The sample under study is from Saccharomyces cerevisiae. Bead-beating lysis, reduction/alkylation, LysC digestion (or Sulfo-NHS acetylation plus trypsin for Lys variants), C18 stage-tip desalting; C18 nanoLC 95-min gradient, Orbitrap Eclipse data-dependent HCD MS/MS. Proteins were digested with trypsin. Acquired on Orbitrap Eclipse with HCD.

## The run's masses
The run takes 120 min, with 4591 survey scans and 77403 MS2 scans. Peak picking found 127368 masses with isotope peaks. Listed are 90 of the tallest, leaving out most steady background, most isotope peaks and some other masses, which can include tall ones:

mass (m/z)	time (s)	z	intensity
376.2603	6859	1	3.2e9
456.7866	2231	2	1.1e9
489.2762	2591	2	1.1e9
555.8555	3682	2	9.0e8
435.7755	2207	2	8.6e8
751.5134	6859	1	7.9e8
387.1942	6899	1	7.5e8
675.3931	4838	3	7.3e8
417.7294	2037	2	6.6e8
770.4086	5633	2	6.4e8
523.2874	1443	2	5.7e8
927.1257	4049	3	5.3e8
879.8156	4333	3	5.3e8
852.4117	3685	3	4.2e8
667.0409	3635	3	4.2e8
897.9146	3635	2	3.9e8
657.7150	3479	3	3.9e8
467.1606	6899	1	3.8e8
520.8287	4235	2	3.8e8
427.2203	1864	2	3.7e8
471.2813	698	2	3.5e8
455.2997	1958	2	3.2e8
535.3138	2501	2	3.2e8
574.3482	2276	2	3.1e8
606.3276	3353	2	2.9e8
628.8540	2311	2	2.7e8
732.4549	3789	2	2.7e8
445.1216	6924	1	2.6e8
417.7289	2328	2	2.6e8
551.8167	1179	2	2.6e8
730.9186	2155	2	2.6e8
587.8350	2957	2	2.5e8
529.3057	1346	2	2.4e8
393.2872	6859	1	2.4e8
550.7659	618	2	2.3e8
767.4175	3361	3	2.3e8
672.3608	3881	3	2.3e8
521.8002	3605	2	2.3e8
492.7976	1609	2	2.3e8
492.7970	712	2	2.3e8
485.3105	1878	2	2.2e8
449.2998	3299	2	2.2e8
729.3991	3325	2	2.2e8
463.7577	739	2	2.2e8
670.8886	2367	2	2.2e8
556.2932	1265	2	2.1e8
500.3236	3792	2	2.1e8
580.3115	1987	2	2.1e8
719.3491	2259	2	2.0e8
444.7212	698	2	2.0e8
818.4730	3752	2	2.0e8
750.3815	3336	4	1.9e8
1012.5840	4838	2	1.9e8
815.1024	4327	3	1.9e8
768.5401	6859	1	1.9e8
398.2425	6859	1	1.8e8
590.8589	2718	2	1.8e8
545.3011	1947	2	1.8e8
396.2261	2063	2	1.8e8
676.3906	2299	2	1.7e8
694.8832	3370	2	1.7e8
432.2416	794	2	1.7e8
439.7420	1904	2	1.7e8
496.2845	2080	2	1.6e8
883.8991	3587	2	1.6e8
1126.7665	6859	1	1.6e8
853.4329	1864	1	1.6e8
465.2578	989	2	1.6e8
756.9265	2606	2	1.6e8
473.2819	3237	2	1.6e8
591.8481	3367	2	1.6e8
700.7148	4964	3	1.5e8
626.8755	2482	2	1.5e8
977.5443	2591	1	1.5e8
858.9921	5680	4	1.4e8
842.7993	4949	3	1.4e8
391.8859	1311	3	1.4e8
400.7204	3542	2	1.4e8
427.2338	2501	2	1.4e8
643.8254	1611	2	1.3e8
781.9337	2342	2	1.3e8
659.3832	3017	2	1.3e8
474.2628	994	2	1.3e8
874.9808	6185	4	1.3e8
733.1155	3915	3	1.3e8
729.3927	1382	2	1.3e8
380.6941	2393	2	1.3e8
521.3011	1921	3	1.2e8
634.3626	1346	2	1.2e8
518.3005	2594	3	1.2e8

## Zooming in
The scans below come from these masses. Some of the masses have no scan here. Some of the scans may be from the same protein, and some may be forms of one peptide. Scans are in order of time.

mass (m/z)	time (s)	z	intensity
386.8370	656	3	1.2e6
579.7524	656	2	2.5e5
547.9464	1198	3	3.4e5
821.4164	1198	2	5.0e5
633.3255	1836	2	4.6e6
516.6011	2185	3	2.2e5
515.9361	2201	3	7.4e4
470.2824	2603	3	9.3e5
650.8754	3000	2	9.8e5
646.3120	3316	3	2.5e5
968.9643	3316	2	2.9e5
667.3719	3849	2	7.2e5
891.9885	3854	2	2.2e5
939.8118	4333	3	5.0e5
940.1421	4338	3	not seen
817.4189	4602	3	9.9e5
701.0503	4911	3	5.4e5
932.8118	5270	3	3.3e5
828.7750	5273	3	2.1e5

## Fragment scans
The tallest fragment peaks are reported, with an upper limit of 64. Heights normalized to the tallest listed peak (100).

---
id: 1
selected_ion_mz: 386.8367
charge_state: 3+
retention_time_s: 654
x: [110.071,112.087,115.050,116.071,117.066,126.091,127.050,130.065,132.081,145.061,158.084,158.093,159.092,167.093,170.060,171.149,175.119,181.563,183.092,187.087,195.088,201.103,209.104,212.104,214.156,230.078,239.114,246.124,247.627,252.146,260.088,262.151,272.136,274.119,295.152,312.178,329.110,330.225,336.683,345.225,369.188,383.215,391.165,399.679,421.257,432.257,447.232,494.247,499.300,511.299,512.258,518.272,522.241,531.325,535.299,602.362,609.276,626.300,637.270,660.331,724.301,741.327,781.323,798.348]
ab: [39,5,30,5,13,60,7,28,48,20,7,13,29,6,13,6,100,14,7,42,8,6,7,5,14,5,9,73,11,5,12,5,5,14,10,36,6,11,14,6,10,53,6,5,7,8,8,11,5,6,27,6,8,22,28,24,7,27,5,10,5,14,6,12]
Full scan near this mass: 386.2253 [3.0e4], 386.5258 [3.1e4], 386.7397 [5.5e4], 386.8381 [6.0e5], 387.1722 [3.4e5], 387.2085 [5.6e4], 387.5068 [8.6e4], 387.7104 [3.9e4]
Ion assignments: 175.119 [y(1) +R], 312.178 [y(2) +H], 383.215 [y(3) +A], 512.258 [y(4) +E], 626.300 [y(5) +N], 741.327 [y(6) +D], 798.348 [y(7) +G], 399.679 [y(7) 2+], 274.119 [b(2) +SW], 158.093 [y(1)-NH3], 295.152 [y(2)-NH3], 494.247 [y(4)-H2O], 247.627 [y(4)-H2O 2+], 609.276 [y(5)-NH3], 724.301 [y(6)-NH3], 781.323 [y(7)-NH3], 391.165 [y(7)-NH3 2+], 246.124 [a(2)], 117.066 [internal SG-CO], 127.050 [internal SG-H2O], 145.061 [internal SG], 209.104 [internal AH], 230.078 [internal DN], 260.088 [internal SGD], 110.071 [H immonium], 112.087 [R-NH3 immonium], 159.092 [W immonium]
Suggested sequence: SWSGDNEAHR
Assignment confidence: very strong, 99%
Other possibilities: none close
Protein: Nicotinate phosphoribosyltransferase (NPT1, P39683)

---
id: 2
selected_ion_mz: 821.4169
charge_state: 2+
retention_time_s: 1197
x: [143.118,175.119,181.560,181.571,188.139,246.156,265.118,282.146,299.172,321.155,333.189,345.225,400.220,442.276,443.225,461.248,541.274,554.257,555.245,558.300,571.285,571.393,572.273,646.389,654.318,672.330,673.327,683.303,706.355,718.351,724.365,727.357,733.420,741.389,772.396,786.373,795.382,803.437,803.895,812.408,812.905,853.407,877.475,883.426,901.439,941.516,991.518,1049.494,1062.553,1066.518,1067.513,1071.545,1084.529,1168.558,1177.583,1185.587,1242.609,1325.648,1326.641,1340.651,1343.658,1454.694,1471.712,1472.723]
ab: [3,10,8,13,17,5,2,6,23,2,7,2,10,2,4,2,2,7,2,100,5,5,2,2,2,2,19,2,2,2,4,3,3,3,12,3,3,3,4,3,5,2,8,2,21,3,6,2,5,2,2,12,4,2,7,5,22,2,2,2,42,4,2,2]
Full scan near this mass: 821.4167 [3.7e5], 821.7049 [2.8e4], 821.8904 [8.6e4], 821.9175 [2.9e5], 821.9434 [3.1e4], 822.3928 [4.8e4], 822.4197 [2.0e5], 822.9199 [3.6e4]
Ion assignments: 175.119 [y(1) +R], 246.156 [y(2) +A], 333.189 [y(3) +S], 461.248 [y(4) +Q], 558.300 [y(5) +P], 673.327 [y(6) +D], 772.396 [y(7) +V], 901.439 [y(8) +E], 1071.545 [y(9) +K(+42.01)], 1185.587 [y(10) +N], 1242.609 [y(11) +G], 1343.658 [y(12) +T], 672.330 [y(12) 2+], 1471.712 [y(13) +Q], 299.172 [b(2) +K(+42.01)Q], 400.220 [b(3) +T], 571.285 [b(5) +GN], 741.389 [b(6) +K(+42.01)], 1084.529 [b(9) +EVD], 541.274 [y(5)-NH3], 883.426 [y(8)-H2O], 1168.558 [y(10)-NH3], 1325.648 [y(12)-H2O], 1326.641 [y(12)-NH3], 1454.694 [y(13)-NH3], 727.357 [y(13)-H2O 2+], 282.146 [b(2)-NH3], 554.257 [b(5)-NH3], 724.365 [b(6)-NH3], 853.407 [b(7)-NH3], 1066.518 [b(9)-H2O], 143.118 [a(1)], 812.408 [parent-H2O 2+], 812.905 [parent-NH3 2+], 443.225 [internal TGNK(+42.01)], 1067.513 [b(9)-H2O isotope], 1472.723 [y(13) isotope]
Suggested sequence: K(+42.01)QTGNK(+42.01)EVDPQSAR
Assignment confidence: strong, 90%
Other possibilities: none close
Protein: Protein SDS24 (SDS24, P38314)

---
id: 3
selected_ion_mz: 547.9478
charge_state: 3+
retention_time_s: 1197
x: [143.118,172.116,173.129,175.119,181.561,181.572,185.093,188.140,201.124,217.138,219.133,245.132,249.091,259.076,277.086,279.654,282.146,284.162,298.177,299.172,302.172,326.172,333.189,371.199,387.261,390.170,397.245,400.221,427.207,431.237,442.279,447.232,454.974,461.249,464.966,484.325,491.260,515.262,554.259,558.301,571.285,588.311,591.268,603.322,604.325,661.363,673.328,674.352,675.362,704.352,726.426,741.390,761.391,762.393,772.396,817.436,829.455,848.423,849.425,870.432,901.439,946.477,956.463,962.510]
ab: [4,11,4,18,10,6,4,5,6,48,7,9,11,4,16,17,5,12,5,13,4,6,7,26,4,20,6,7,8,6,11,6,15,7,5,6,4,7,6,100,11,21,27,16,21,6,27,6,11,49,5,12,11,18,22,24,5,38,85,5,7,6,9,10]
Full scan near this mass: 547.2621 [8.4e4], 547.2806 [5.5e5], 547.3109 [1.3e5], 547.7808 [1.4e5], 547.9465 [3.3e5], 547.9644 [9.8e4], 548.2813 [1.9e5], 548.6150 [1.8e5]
Same neutral mass as scan 2, in a different charge state and at about the same time. Recurring here: scan 2's b(6), y(1), y(3), y(4), y(5), y(6), y(7) and y(8).
Ion assignments: 175.119 [y(1) +R], 333.189 [y(3) +SA], 461.249 [y(4) +Q], 558.301 [y(5) +P], 279.654 [y(5) 2+], 673.328 [y(6) +D], 772.396 [y(7) +V], 901.439 [y(8) +E], 299.172 [b(2) +K(+42.01)Q], 400.221 [b(3) +T], 571.285 [b(5) +GN], 741.390 [b(6) +K(+42.01)], 371.199 [b(6) 2+], 870.432 [b(7) +E], 282.146 [b(2)-NH3], 554.259 [b(5)-NH3], 427.207 [b(7)-NH3 2+], 143.118 [a(1)]
Suggested sequence: K(+42.01)QTGNK(+42.01)EVDPQSAR
Assignment confidence: strong, 85%
Other possibilities: none close
Protein: Protein SDS24 (SDS24, P38314)

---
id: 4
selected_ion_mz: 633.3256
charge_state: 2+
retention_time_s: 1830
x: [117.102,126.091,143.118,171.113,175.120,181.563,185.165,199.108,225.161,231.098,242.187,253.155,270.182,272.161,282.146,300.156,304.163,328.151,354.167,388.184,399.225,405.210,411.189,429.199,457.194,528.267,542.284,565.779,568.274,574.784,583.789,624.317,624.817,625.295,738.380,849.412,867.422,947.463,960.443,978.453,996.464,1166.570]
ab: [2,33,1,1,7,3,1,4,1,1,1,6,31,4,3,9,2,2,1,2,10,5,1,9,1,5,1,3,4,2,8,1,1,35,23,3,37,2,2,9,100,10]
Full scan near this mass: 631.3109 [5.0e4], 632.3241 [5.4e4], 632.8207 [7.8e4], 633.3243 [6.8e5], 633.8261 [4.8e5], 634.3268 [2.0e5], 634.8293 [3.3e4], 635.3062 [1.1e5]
Ion assignments: 175.120 [y(1) +R], 304.163 [y(2) +E], 405.210 [y(3) +T], 568.274 [y(4) +Y], 625.295 [y(5) +G], 738.380 [y(6) +L], 867.422 [y(7) +E], 996.464 [y(8) +E], 1166.570 [y(9) +K(+42.01)], 583.789 [y(9) 2+], 270.182 [b(2) +VK(+42.01)], 399.225 [b(3) +E], 528.267 [b(4) +E], 388.184 [y(3)-NH3], 849.412 [y(7)-H2O], 978.453 [y(8)-H2O], 574.784 [y(9)-H2O 2+], 253.155 [b(2)-NH3], 242.187 [a(2)], 624.317 [parent-H2O 2+], 171.113 [internal LG], 231.098 [internal TE], 272.161 [internal K(+42.01)E-CO], 282.146 [internal K(+42.01)E-H2O], 300.156 [internal K(+42.01)E], 411.189 [internal K(+42.01)EE-H2O], 429.199 [internal K(+42.01)EE], 542.284 [internal K(+42.01)EEL], 126.091 [K(ac)-NH3 immonium], 143.118 [K(ac) immonium], 624.817 [parent-H2O 2+ isotope]
Suggested sequence: VK(+42.01)EELGYTER
Assignment confidence: very strong, 99%
Other possibilities: none close
Protein: Nicotinate phosphoribosyltransferase (NPT1, P39683)

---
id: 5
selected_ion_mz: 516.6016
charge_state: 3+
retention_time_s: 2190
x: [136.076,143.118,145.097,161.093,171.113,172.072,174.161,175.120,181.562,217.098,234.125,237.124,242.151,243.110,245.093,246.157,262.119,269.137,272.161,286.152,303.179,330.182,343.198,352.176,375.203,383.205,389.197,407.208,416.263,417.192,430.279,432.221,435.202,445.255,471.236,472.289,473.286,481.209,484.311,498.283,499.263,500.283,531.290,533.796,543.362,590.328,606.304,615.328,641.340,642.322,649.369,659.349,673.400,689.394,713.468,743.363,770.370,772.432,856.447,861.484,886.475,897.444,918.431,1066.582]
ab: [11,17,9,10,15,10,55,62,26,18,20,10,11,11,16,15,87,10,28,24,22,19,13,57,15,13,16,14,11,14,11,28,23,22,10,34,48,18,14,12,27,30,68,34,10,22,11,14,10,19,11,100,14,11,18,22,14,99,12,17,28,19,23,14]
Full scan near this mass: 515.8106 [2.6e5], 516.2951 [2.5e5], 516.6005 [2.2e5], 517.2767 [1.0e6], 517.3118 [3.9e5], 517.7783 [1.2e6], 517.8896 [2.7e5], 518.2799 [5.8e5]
Ion assignments: 175.120 [y(1) +R], 606.304 [y(4) +K(+42.01)TC(+57.02)], 743.363 [y(5) +H], 856.447 [y(6) +L], 1066.582 [y(8) +PL], 533.796 [y(8) 2+], 615.328 [y(9) 2+ +Y], 161.093 [a(2)], 136.076 [Y immonium], 143.118 [K(ac) immonium]
Suggested sequence: TSQYPLLHK(+42.01)TC(+57.02)R as its M+2 isotope
Assignment confidence: moderate, 70%
Other possibilities: none close
Protein: Protein SDS24 (SDS24, P38314), if the peptide is right

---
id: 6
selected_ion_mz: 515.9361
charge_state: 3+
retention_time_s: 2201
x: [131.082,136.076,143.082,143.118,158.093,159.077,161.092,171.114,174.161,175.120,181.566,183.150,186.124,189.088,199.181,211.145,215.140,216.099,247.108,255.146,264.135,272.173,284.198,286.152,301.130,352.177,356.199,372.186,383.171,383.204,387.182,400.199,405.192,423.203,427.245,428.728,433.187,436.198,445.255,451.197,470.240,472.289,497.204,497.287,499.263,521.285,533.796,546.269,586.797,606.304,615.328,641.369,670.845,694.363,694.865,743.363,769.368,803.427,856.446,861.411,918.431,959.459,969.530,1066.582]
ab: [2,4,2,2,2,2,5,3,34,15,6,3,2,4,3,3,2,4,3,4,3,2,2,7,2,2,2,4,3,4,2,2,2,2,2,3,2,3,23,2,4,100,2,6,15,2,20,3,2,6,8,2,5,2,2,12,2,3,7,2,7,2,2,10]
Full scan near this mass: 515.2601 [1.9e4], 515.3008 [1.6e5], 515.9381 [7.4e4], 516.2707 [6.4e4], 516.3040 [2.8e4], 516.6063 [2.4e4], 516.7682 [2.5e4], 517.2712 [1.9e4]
Ion assignments: 175.120 [y(1) +R], 436.198 [y(3) +TC(+57.02)], 606.304 [y(4) +K(+42.01)], 743.363 [y(5) +H], 372.186 [y(5) 2+], 856.446 [y(6) +L], 428.728 [y(6) 2+], 969.530 [y(7) +L], 1066.582 [y(8) +P], 533.796 [y(8) 2+], 615.328 [y(9) 2+ +Y], 189.088 [b(2) +TS], 803.427 [b(7)], 158.093 [y(1)-NH3], 670.845 [y(10)-NH3 2+], 161.092 [a(2)], 136.076 [Y immonium], 143.118 [K(ac) immonium]
Suggested sequence: TSQYPLLHK(+42.01)TC(+57.02)R
Assignment confidence: very strong, 99%
Other possibilities: none close
Protein: Protein SDS24 (SDS24, P38314)

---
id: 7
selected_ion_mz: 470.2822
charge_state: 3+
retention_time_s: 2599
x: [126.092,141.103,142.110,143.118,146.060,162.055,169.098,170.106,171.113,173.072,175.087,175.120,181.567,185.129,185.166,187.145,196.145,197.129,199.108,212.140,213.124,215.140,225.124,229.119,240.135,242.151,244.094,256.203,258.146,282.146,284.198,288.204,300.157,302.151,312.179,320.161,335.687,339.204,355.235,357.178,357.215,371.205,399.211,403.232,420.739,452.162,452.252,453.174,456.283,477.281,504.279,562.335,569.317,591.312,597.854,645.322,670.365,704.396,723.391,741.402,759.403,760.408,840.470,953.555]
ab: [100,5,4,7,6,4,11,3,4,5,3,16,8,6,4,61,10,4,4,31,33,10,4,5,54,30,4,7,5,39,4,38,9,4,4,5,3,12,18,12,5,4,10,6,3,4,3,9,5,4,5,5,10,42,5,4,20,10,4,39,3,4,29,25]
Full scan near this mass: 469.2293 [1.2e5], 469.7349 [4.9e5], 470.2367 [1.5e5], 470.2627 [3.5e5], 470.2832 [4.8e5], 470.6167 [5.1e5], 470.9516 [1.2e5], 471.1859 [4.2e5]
Ion assignments: 175.120 [y(1) +R], 312.179 [y(2) +H], 399.211 [y(3) +S], 569.317 [y(4) +K(+42.01)], 670.365 [y(5) +T], 335.687 [y(5) 2+], 741.402 [y(6) +A], 371.205 [y(6) 2+], 840.470 [y(7) +V], 420.739 [y(7) 2+], 953.555 [y(8) +L], 477.281 [y(8) 2+], 562.335 [y(9) 2+ +K(+42.01)], 597.854 [y(10) 2+ +A], 215.140 [b(2) +TL], 456.283 [b(4) +AK(+42.01)], 723.391 [y(6)-H2O], 197.129 [b(2)-H2O], 187.145 [a(2)], 284.198 [internal LVA], 355.235 [internal LAK(+42.01)], 126.092 [K(ac)-NH3 immonium], 143.118 [K(ac) immonium]
Suggested sequence: TLAK(+42.01)LVATK(+42.01)SHR
Assignment confidence: strong, 90%
Other possibilities: none close
Protein: Protein SDS24 (SDS24, P38314)

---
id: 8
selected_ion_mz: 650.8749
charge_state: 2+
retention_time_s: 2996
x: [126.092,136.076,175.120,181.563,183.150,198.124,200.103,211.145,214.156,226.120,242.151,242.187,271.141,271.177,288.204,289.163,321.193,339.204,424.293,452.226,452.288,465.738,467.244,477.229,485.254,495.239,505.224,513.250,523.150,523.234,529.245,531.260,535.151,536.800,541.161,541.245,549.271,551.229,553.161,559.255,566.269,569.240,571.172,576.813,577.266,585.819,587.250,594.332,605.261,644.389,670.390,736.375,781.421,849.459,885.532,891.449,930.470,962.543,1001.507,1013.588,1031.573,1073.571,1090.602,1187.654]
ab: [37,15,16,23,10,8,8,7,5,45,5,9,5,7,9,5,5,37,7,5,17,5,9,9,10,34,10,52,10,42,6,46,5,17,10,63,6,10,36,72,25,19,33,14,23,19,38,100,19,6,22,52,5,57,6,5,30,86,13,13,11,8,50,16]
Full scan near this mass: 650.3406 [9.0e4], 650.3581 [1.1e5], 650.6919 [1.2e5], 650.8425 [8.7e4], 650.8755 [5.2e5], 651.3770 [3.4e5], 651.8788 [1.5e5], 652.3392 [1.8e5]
Ion assignments: 175.120 [y(1) +R], 289.163 [y(2) +N], 452.226 [y(3) +Y], 566.269 [y(4) +N], 736.375 [y(5) +K(+42.01)], 849.459 [y(6) +I], 962.543 [y(7) +L], 1090.602 [y(8) +Q], 1187.654 [y(9) +P], 594.332 [y(9) 2+], 211.145 [b(2) +IP], 339.204 [b(3) +Q], 452.288 [b(4) +L], 1073.571 [y(8)-NH3], 585.819 [y(9)-NH3 2+], 321.193 [b(3)-H2O], 183.150 [a(2)], 424.293 [a(4)], 126.092 [K(ac)-NH3 immonium], 136.076 [Y immonium]
Suggested sequence: IPQLIK(+42.01)NYNR
Assignment confidence: very strong, 99%
Other possibilities: none close
Protein: Vacuolar arginine/histidine antiporter YPQ2 (YPQ2, Q06328)

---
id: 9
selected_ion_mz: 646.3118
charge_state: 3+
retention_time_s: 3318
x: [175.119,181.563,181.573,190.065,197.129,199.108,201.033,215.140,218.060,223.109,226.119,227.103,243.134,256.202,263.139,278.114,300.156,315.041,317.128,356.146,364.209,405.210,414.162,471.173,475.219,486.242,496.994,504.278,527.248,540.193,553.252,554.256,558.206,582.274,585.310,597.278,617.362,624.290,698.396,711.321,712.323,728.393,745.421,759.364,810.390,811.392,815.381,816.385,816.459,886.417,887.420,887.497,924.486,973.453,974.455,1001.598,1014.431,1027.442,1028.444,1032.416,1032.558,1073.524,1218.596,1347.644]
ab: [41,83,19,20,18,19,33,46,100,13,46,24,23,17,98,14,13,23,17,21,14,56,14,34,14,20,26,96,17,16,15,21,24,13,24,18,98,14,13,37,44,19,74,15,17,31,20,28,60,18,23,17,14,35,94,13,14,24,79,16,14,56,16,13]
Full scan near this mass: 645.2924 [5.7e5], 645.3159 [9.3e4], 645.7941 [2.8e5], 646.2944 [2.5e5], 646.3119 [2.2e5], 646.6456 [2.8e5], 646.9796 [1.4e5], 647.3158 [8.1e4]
Ion assignments: 175.119 [y(1) +R], 405.210 [y(3) +TE], 504.278 [y(4) +V], 617.362 [y(5) +L], 745.421 [y(6) +Q], 816.459 [y(7) +A], 887.497 [y(8) +A], 1218.596 [y(11) +EDS], 1347.644 [y(12) +E], 243.134 [b(2) +EL], 728.393 [y(6)-NH3], 364.209 [y(6)-H2O 2+], 475.219 [b(4)-H2O], 1032.416 [b(9)-H2O], 215.140 [a(2)], 356.146 [internal PEE], 471.173 [internal PEED], 558.206 [internal PEEDS]
Suggested sequence: ELYSPEEDSAAQLVTER
Assignment confidence: very strong, 99%
Other possibilities: none close
Protein: Vacuolar arginine/histidine antiporter YPQ2 (YPQ2, Q06328)

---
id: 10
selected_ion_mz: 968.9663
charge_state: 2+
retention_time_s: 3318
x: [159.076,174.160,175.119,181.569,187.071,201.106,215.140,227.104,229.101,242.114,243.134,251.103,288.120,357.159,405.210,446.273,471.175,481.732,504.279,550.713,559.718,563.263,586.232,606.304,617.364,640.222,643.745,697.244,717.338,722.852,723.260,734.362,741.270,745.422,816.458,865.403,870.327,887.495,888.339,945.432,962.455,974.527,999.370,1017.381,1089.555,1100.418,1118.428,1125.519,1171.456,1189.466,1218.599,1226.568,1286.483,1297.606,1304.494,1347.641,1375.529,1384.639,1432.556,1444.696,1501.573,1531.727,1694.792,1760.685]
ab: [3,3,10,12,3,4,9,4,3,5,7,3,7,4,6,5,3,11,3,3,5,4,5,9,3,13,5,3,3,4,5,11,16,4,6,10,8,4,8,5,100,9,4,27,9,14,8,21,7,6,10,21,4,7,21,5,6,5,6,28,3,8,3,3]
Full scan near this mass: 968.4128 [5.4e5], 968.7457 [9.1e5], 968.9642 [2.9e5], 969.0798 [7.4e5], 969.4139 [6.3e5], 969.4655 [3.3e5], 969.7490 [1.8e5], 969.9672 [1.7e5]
The same neutral mass as scan 9, in a different charge state and at about the same time. The peaks in common include that scan's y(3), y(4), y(5), y(6), y(7), y(8), y(11) and y(12).
Ion assignments: 175.119 [y(1) +R], 405.210 [y(3) +TE], 504.279 [y(4) +V], 617.364 [y(5) +L], 745.422 [y(6) +Q], 816.458 [y(7) +A], 887.495 [y(8) +A], 974.527 [y(9) +S], 1089.555 [y(10) +D], 1218.599 [y(11) +E], 1347.641 [y(12) +E], 1444.696 [y(13) +P], 722.852 [y(13) 2+], 1531.727 [y(14) +S], 1694.792 [y(15) +Y], 243.134 [b(2) +EL], 215.140 [a(2)], 471.175 [internal PEED]
Suggested sequence: ELYSPEEDSAAQLVTER
Assignment confidence: very strong, 99%
Other possibilities: none close
Protein: Vacuolar arginine/histidine antiporter YPQ2 (YPQ2, Q06328)

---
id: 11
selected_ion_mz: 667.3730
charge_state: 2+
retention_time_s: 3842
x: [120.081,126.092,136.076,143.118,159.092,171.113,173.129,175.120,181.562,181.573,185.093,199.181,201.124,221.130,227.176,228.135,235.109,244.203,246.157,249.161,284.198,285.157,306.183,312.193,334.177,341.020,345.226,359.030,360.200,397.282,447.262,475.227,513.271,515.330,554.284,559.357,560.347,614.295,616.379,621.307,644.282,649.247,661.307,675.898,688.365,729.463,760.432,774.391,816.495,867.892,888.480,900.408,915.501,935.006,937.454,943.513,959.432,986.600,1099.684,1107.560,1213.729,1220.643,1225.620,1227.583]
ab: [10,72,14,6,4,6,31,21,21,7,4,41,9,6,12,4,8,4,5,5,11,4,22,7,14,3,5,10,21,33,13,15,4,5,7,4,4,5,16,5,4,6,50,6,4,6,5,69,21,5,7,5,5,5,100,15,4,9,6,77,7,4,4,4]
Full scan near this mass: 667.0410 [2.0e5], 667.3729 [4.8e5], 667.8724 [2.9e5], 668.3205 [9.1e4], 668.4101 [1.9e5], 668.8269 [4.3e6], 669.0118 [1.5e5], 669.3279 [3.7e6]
Ion assignments: 175.120 [y(1) +R], 246.157 [y(2) +A], 360.200 [y(3) +N], 475.227 [y(4) +D], 661.307 [y(5) +W], 774.391 [y(6) +L], 937.454 [y(7) +Y], 1107.560 [y(8) +K(+42.01)], 554.284 [y(8) 2+], 1220.643 [y(9) +I], 227.176 [b(2) +LI], 397.282 [b(3) +K(+42.01)], 560.347 [b(4) +Y], 644.282 [y(5)-NH3], 199.181 [a(2)], 284.198 [internal IK(+42.01)], 306.183 [internal K(+42.01)Y-CO], 334.177 [internal K(+42.01)Y], 447.262 [internal IK(+42.01)Y], 126.092 [K(ac)-NH3 immonium], 136.076 [Y immonium], 143.118 [K(ac) immonium], 159.092 [W immonium]
Suggested sequence: LIK(+42.01)YLWDNAR
Assignment confidence: very strong, 99%
Other possibilities: none close
Protein: Protein SDS24 (SDS24, P38314)

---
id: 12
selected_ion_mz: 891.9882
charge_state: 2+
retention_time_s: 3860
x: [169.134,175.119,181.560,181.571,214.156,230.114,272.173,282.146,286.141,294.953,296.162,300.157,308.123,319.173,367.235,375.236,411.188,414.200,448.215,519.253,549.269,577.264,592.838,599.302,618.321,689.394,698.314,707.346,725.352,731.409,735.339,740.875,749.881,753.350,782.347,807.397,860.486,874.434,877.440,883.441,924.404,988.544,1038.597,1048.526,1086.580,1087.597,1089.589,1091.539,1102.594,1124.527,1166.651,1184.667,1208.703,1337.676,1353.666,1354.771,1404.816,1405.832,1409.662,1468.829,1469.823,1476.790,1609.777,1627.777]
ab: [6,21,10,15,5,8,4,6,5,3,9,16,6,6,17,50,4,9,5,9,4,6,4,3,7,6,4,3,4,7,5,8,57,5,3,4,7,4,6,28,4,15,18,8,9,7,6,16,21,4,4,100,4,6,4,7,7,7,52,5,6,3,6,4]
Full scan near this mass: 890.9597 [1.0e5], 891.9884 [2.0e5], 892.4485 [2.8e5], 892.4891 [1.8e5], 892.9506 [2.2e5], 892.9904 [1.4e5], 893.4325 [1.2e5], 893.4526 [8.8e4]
Ion assignments: 175.119 [y(1) +R], 319.173 [y(3) +SG], 448.215 [y(4) +E], 519.253 [y(5) +A], 618.321 [y(6) +V], 731.409 [y(7) +L], 988.544 [y(9) +SK(+42.01)], 1184.667 [y(11) +PV], 592.838 [y(11) 2+], 1354.771 [y(12) +K(+42.01)], 300.157 [b(3) +EGL], 599.302 [b(5) +EK(+42.01)], 1166.651 [y(11)-H2O], 282.146 [b(3)-H2O], 411.188 [b(4)-H2O], 367.235 [internal K(+42.01)PV]
Suggested sequence: EGLEK(+42.01)PVSK(+42.01)LVAESGR
Assignment confidence: strong, 90%
Other possibilities: none close
Protein: Large ribosomal subunit protein mL44 (MRPL3, P36516)

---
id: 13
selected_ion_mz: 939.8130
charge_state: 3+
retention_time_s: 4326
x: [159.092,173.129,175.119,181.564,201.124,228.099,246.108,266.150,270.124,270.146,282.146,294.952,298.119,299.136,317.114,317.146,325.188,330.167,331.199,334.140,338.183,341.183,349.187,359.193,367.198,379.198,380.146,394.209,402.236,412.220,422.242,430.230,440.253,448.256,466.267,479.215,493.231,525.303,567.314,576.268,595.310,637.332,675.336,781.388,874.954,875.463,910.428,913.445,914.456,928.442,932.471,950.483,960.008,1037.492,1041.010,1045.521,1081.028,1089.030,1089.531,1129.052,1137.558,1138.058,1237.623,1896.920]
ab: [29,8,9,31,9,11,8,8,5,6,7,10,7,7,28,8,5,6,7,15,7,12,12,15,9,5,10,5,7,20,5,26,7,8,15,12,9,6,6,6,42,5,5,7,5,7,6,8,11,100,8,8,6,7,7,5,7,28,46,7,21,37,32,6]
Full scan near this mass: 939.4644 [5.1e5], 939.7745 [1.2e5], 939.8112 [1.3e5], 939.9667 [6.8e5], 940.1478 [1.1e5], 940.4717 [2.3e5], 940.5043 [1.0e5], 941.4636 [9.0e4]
Ion assignments: 175.119 [y(1) +R], 338.183 [y(2) +Y], 637.332 [y(4) +K(+42.01)E], 913.445 [y(6) +FE], 1237.623 [y(9) +PNL], 1089.030 [y(19) 2+], 1137.558 [y(20) 2+ +P], 246.108 [b(3) +SSA], 359.193 [b(4) +I], 430.230 [b(5) +A], 1129.052 [y(20)-NH3 2+], 228.099 [b(3)-H2O], 341.183 [b(4)-H2O], 412.220 [b(5)-H2O], 525.303 [b(6)-H2O], 331.199 [a(4)], 402.236 [a(5)], 282.146 [internal PPS], 299.136 [internal TNT-H2O], 317.146 [internal TNT], 325.188 [internal PNL], 379.198 [internal PPPS], 576.268 [internal FEK(+42.01)E], 914.456 [y(6) isotope], 1089.531 [y(19) 2+ isotope], 1138.058 [y(20) 2+ isotope]
Suggested sequence: SSAIAIPPPSPASSTNTPNLFEK(+42.01)EYR as its M+1 isotope
Assignment confidence: strong, 85%
Other possibilities: none close
Protein: Protein SDS24 (SDS24, P38314)

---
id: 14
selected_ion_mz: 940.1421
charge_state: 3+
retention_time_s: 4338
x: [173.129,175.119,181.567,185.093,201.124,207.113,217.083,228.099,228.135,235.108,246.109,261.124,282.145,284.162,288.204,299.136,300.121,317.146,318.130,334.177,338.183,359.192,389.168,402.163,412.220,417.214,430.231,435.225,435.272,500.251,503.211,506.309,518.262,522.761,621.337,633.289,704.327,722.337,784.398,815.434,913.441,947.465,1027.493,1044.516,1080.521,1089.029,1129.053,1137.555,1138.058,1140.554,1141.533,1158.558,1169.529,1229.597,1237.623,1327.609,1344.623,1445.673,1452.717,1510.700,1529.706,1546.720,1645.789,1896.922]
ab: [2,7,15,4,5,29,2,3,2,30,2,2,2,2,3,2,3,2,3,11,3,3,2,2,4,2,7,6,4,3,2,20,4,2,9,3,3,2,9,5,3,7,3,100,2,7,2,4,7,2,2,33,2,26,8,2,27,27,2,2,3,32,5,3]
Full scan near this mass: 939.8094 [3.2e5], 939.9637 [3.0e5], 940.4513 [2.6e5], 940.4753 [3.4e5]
Ion assignments: 175.119 [y(1) +R], 338.183 [y(2) +Y], 913.441 [y(6)], 1237.623 [y(9) +PNL], 1452.717 [y(11) +NT], 1089.029 [y(19) 2+], 1137.555 [y(20) 2+ +P], 246.109 [b(3) +SSA], 359.192 [b(4) +I], 430.231 [b(5) +A], 1080.521 [y(19)-NH3 2+], 1129.053 [y(20)-NH3 2+], 228.099 [b(3)-H2O], 412.220 [b(5)-H2O], 1138.058 [y(20) 2+ isotope]
Suggested sequence: SSAIAIPPPSPASSTNTPNLFEK(+42.01)EYR as its M+2 isotope
Assignment confidence: moderate, 80%
Other possibilities: SSAIAIPPPSPASSTN(+0.98)TPNLFEK(+42.01)EYR as its M+1 isotope (very weak, 5%)
The 1 Da shift has two readings: isotope or deamidation.
Protein: Protein SDS24 (SDS24, P38314)

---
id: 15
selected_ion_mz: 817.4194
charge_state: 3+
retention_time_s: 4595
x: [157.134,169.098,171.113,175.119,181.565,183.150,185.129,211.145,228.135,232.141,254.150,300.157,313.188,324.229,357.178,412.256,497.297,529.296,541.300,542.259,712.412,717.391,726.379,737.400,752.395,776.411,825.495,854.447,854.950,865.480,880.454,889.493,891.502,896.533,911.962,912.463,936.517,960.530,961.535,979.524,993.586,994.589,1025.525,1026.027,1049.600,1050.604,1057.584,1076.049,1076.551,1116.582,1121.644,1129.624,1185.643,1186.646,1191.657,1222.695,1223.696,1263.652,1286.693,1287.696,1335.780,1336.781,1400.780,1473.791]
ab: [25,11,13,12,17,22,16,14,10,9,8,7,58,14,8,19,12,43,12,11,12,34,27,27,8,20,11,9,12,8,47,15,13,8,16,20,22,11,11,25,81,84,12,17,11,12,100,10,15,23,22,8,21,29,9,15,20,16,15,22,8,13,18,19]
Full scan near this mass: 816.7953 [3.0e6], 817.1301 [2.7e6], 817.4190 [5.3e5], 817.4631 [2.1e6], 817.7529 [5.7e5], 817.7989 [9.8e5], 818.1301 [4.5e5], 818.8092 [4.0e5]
Ion assignments: 175.119 [y(1) +R], 717.391 [y(7)], 880.454 [y(8) +Y], 979.524 [y(9) +V], 1116.582 [y(10) +H], 1263.652 [y(11) +F], 1473.791 [y(13) +PI], 737.400 [y(13) 2+], 854.447 [y(15) 2+ +SF], 911.962 [y(16) 2+ +D], 1025.525 [y(18) 2+ +GK(+42.01)], 1076.049 [y(19) 2+ +T], 171.113 [b(2) +GL], 300.157 [b(3) +E], 854.950 [y(15) 2+ isotope], 912.463 [y(16) 2+ isotope], 1026.027 [y(18) 2+ isotope], 1076.551 [y(19) 2+ isotope]
Suggested sequence: GLETGK(+42.01)DSFPIFHVYPSSSLAR
Assignment confidence: very strong, 99%
Other possibilities: none close
Protein: Protein SDS24 (SDS24, P38314)

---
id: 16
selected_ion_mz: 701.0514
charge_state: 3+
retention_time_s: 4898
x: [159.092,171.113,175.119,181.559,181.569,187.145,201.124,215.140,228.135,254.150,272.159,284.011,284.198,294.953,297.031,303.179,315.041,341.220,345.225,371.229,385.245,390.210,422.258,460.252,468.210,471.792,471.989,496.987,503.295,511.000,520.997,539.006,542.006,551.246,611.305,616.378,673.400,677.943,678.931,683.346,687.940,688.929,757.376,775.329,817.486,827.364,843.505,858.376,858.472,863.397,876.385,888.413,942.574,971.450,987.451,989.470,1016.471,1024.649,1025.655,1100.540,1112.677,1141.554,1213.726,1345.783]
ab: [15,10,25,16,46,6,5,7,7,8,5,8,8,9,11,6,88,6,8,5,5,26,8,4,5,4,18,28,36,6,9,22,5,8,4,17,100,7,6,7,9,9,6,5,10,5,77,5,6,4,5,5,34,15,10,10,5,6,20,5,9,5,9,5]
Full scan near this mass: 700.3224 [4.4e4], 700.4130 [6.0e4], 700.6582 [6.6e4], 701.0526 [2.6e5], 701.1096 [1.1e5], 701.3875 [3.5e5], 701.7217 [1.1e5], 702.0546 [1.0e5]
Ion assignments: 175.119 [y(1) +R], 303.179 [y(2) +Q], 390.210 [y(3) +S], 503.295 [y(4) +L], 616.378 [y(5) +I], 673.400 [y(6) +G], 843.505 [y(7) +K(+42.01)], 422.258 [y(7) 2+], 942.574 [y(8) +V], 471.792 [y(8) 2+], 1112.677 [y(9) +K(+42.01)], 1213.726 [y(10) +T], 171.113 [b(2) +VA], 284.198 [b(3) +I], 385.245 [b(4) +T], 757.376 [b(7) +NEE], 888.413 [b(8) +M], 989.470 [b(9) +T], 611.305 [b(6)-NH3], 971.450 [b(9)-H2O], 1141.554 [b(10)-H2O], 187.145 [internal IT-CO], 201.124 [internal LS], 215.140 [internal IT], 228.135 [internal K(+42.01)G], 254.150 [internal TK(+42.01)-H2O], 272.159 [internal TK(+42.01)], 341.220 [internal K(+42.01)GI], 371.229 [internal TK(+42.01)V]
Suggested sequence: VAITNEEMTK(+42.01)VK(+42.01)GILSQR
Assignment confidence: strong, 90%
Other possibilities: none close
Protein: Protein SDS24 (SDS24, P38314)

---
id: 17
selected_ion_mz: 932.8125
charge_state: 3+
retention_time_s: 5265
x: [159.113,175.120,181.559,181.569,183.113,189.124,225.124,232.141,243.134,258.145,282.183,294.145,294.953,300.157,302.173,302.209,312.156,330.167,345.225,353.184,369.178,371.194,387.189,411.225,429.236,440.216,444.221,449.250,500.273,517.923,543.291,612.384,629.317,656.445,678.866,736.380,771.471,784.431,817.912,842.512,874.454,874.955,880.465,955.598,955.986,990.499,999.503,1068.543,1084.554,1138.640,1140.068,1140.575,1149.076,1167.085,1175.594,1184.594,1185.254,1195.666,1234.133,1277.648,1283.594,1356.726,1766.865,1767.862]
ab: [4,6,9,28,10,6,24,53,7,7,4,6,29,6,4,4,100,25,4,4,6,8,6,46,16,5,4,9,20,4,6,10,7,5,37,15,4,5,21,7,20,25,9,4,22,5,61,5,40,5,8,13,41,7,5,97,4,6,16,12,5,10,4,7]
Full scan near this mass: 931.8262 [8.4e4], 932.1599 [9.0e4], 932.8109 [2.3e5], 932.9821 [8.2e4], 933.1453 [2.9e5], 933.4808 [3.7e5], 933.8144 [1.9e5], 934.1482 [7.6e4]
Ion assignments: 175.120 [y(1) +R], 232.141 [y(2) +G], 444.221 [y(4) +PD], 449.250 [y(8) 2+], 543.291 [y(10) 2+ +ST], 1356.726 [y(13) +SLA], 678.866 [y(13) 2+], 736.380 [y(14) 2+ +D], 817.912 [y(15) 2+ +Y], 874.454 [y(16) 2+ +L], 955.986 [y(17) 2+ +Y], 999.503 [y(18) 2+ +S], 1084.554 [y(19) 2+ +K(+42.01)], 1149.076 [y(20) 2+ +E], 1184.594 [y(21) 2+ +A], 1234.133 [y(22) 2+ +V], 1277.648 [y(23) 2+ +S], 243.134 [b(2) +(+42.01)-SL], 330.167 [b(3) +S], 429.236 [b(4) +V], 500.273 [b(5) +A], 629.317 [b(6) +E], 880.465 [y(8)-NH3], 1068.543 [y(10)-NH3], 990.499 [y(18)-H2O 2+], 1140.068 [y(20)-H2O 2+], 1175.594 [y(21)-H2O 2+], 225.124 [b(2)-H2O], 312.156 [b(3)-H2O], 411.225 [b(4)-H2O], 302.173 [a(3)], 258.145 [internal K(+42.01)S], 300.157 [internal EK(+42.01)], 353.184 [internal AEK(+42.01)-H2O], 369.178 [internal EK(+42.01)S-H2O], 371.194 [internal AEK(+42.01)], 387.189 [internal EK(+42.01)S], 440.216 [internal YLY], 874.955 [y(16) 2+ isotope], 1140.575 [y(20)-H2O 2+ isotope]
Suggested sequence: (+42.01)-SLSVAEK(+42.01)SYLYDSLASTPSIRPDGR
Assignment confidence: very strong, 99%
Other possibilities: none close
Protein: Exosome complex component RRP42 (RRP42, Q12277)

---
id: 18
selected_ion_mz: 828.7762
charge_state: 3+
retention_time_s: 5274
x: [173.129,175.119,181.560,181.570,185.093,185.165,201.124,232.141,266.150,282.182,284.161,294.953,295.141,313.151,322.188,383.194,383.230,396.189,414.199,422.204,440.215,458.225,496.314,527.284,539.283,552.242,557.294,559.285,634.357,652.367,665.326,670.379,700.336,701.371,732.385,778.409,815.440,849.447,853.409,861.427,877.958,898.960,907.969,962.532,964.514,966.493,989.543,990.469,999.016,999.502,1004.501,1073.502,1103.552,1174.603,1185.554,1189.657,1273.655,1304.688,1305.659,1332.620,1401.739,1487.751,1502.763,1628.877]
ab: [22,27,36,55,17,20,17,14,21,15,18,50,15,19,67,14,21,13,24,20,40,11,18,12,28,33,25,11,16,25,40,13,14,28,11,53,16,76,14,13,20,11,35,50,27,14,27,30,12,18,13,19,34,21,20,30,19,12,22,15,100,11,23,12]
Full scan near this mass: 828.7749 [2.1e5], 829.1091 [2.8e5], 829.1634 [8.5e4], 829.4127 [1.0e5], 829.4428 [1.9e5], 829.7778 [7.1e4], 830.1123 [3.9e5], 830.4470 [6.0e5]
Ion assignments: 175.119 [y(1) +R], 1004.501 [y(7)], 559.285 [y(8) 2+ +L], 1174.603 [y(9) +G], 1305.659 [y(10) +M], 1628.877 [y(13) +PLI], 282.182 [b(3)-H2O], 964.514 [b(17)-NH3 2+], 185.165 [a(2)]
Suggested sequence: VISIQGEEPLIMGLYK(+42.01)MHVER
Assignment confidence: moderate, 65%
Other possibilities: none close
Protein: Protein SDS24 (SDS24, P38314), if the peptide is right

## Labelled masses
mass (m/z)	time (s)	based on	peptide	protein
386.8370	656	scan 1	SWSGDNEAHR	NPT1
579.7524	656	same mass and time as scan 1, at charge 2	SWSGDNEAHR	NPT1
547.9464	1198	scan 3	K(+42.01)QTGNK(+42.01)EVDPQSAR	SDS24
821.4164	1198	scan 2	K(+42.01)QTGNK(+42.01)EVDPQSAR	SDS24
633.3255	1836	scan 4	VK(+42.01)EELGYTER	NPT1
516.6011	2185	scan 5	TSQYPLLHK(+42.01)TC(+57.02)R as its M+2 isotope (uncertain)	SDS24, if the peptide is right
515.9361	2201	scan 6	TSQYPLLHK(+42.01)TC(+57.02)R	SDS24
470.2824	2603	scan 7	TLAK(+42.01)LVATK(+42.01)SHR	SDS24
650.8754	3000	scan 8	IPQLIK(+42.01)NYNR	YPQ2
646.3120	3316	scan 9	ELYSPEEDSAAQLVTER	YPQ2
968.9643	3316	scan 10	ELYSPEEDSAAQLVTER	YPQ2
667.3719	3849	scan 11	LIK(+42.01)YLWDNAR	SDS24
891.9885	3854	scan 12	EGLEK(+42.01)PVSK(+42.01)LVAESGR	MRPL3
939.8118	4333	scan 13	SSAIAIPPPSPASSTNTPNLFEK(+42.01)EYR as its M+1 isotope	SDS24
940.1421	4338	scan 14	SSAIAIPPPSPASSTNTPNLFEK(+42.01)EYR as its M+2 isotope (uncertain)	SDS24
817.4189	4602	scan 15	GLETGK(+42.01)DSFPIFHVYPSSSLAR	SDS24
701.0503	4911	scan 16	VAITNEEMTK(+42.01)VK(+42.01)GILSQR	SDS24
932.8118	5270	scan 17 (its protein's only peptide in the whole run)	(+42.01)-SLSVAEK(+42.01)SYLYDSLASTPSIRPDGR	RRP42 (rests on one peptide)
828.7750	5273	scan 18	VISIQGEEPLIMGLYK(+42.01)MHVER (uncertain)	SDS24, if the peptide is right

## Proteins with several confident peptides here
- Scans 1 and 4: 2 peptides of Nicotinate phosphoribosyltransferase (NPT1, P39683). These scans cover residues 408-427 of its 429 residues.
- Scans 2, 3, 6, 7, 11, 13, 14, 15 and 16: 7 peptides of Protein SDS24 (SDS24, P38314). These scans cover residues 227-244, 246-255, 337-348, 359-392, 461-486 and 506-519 of its 527 residues. Scans 5 and 18 may belong here too.
- Scans 8, 9 and 10: 2 peptides of Vacuolar arginine/histidine antiporter YPQ2 (YPQ2, Q06328). These scans cover residues 201-210 and 291-307 of its 317 residues.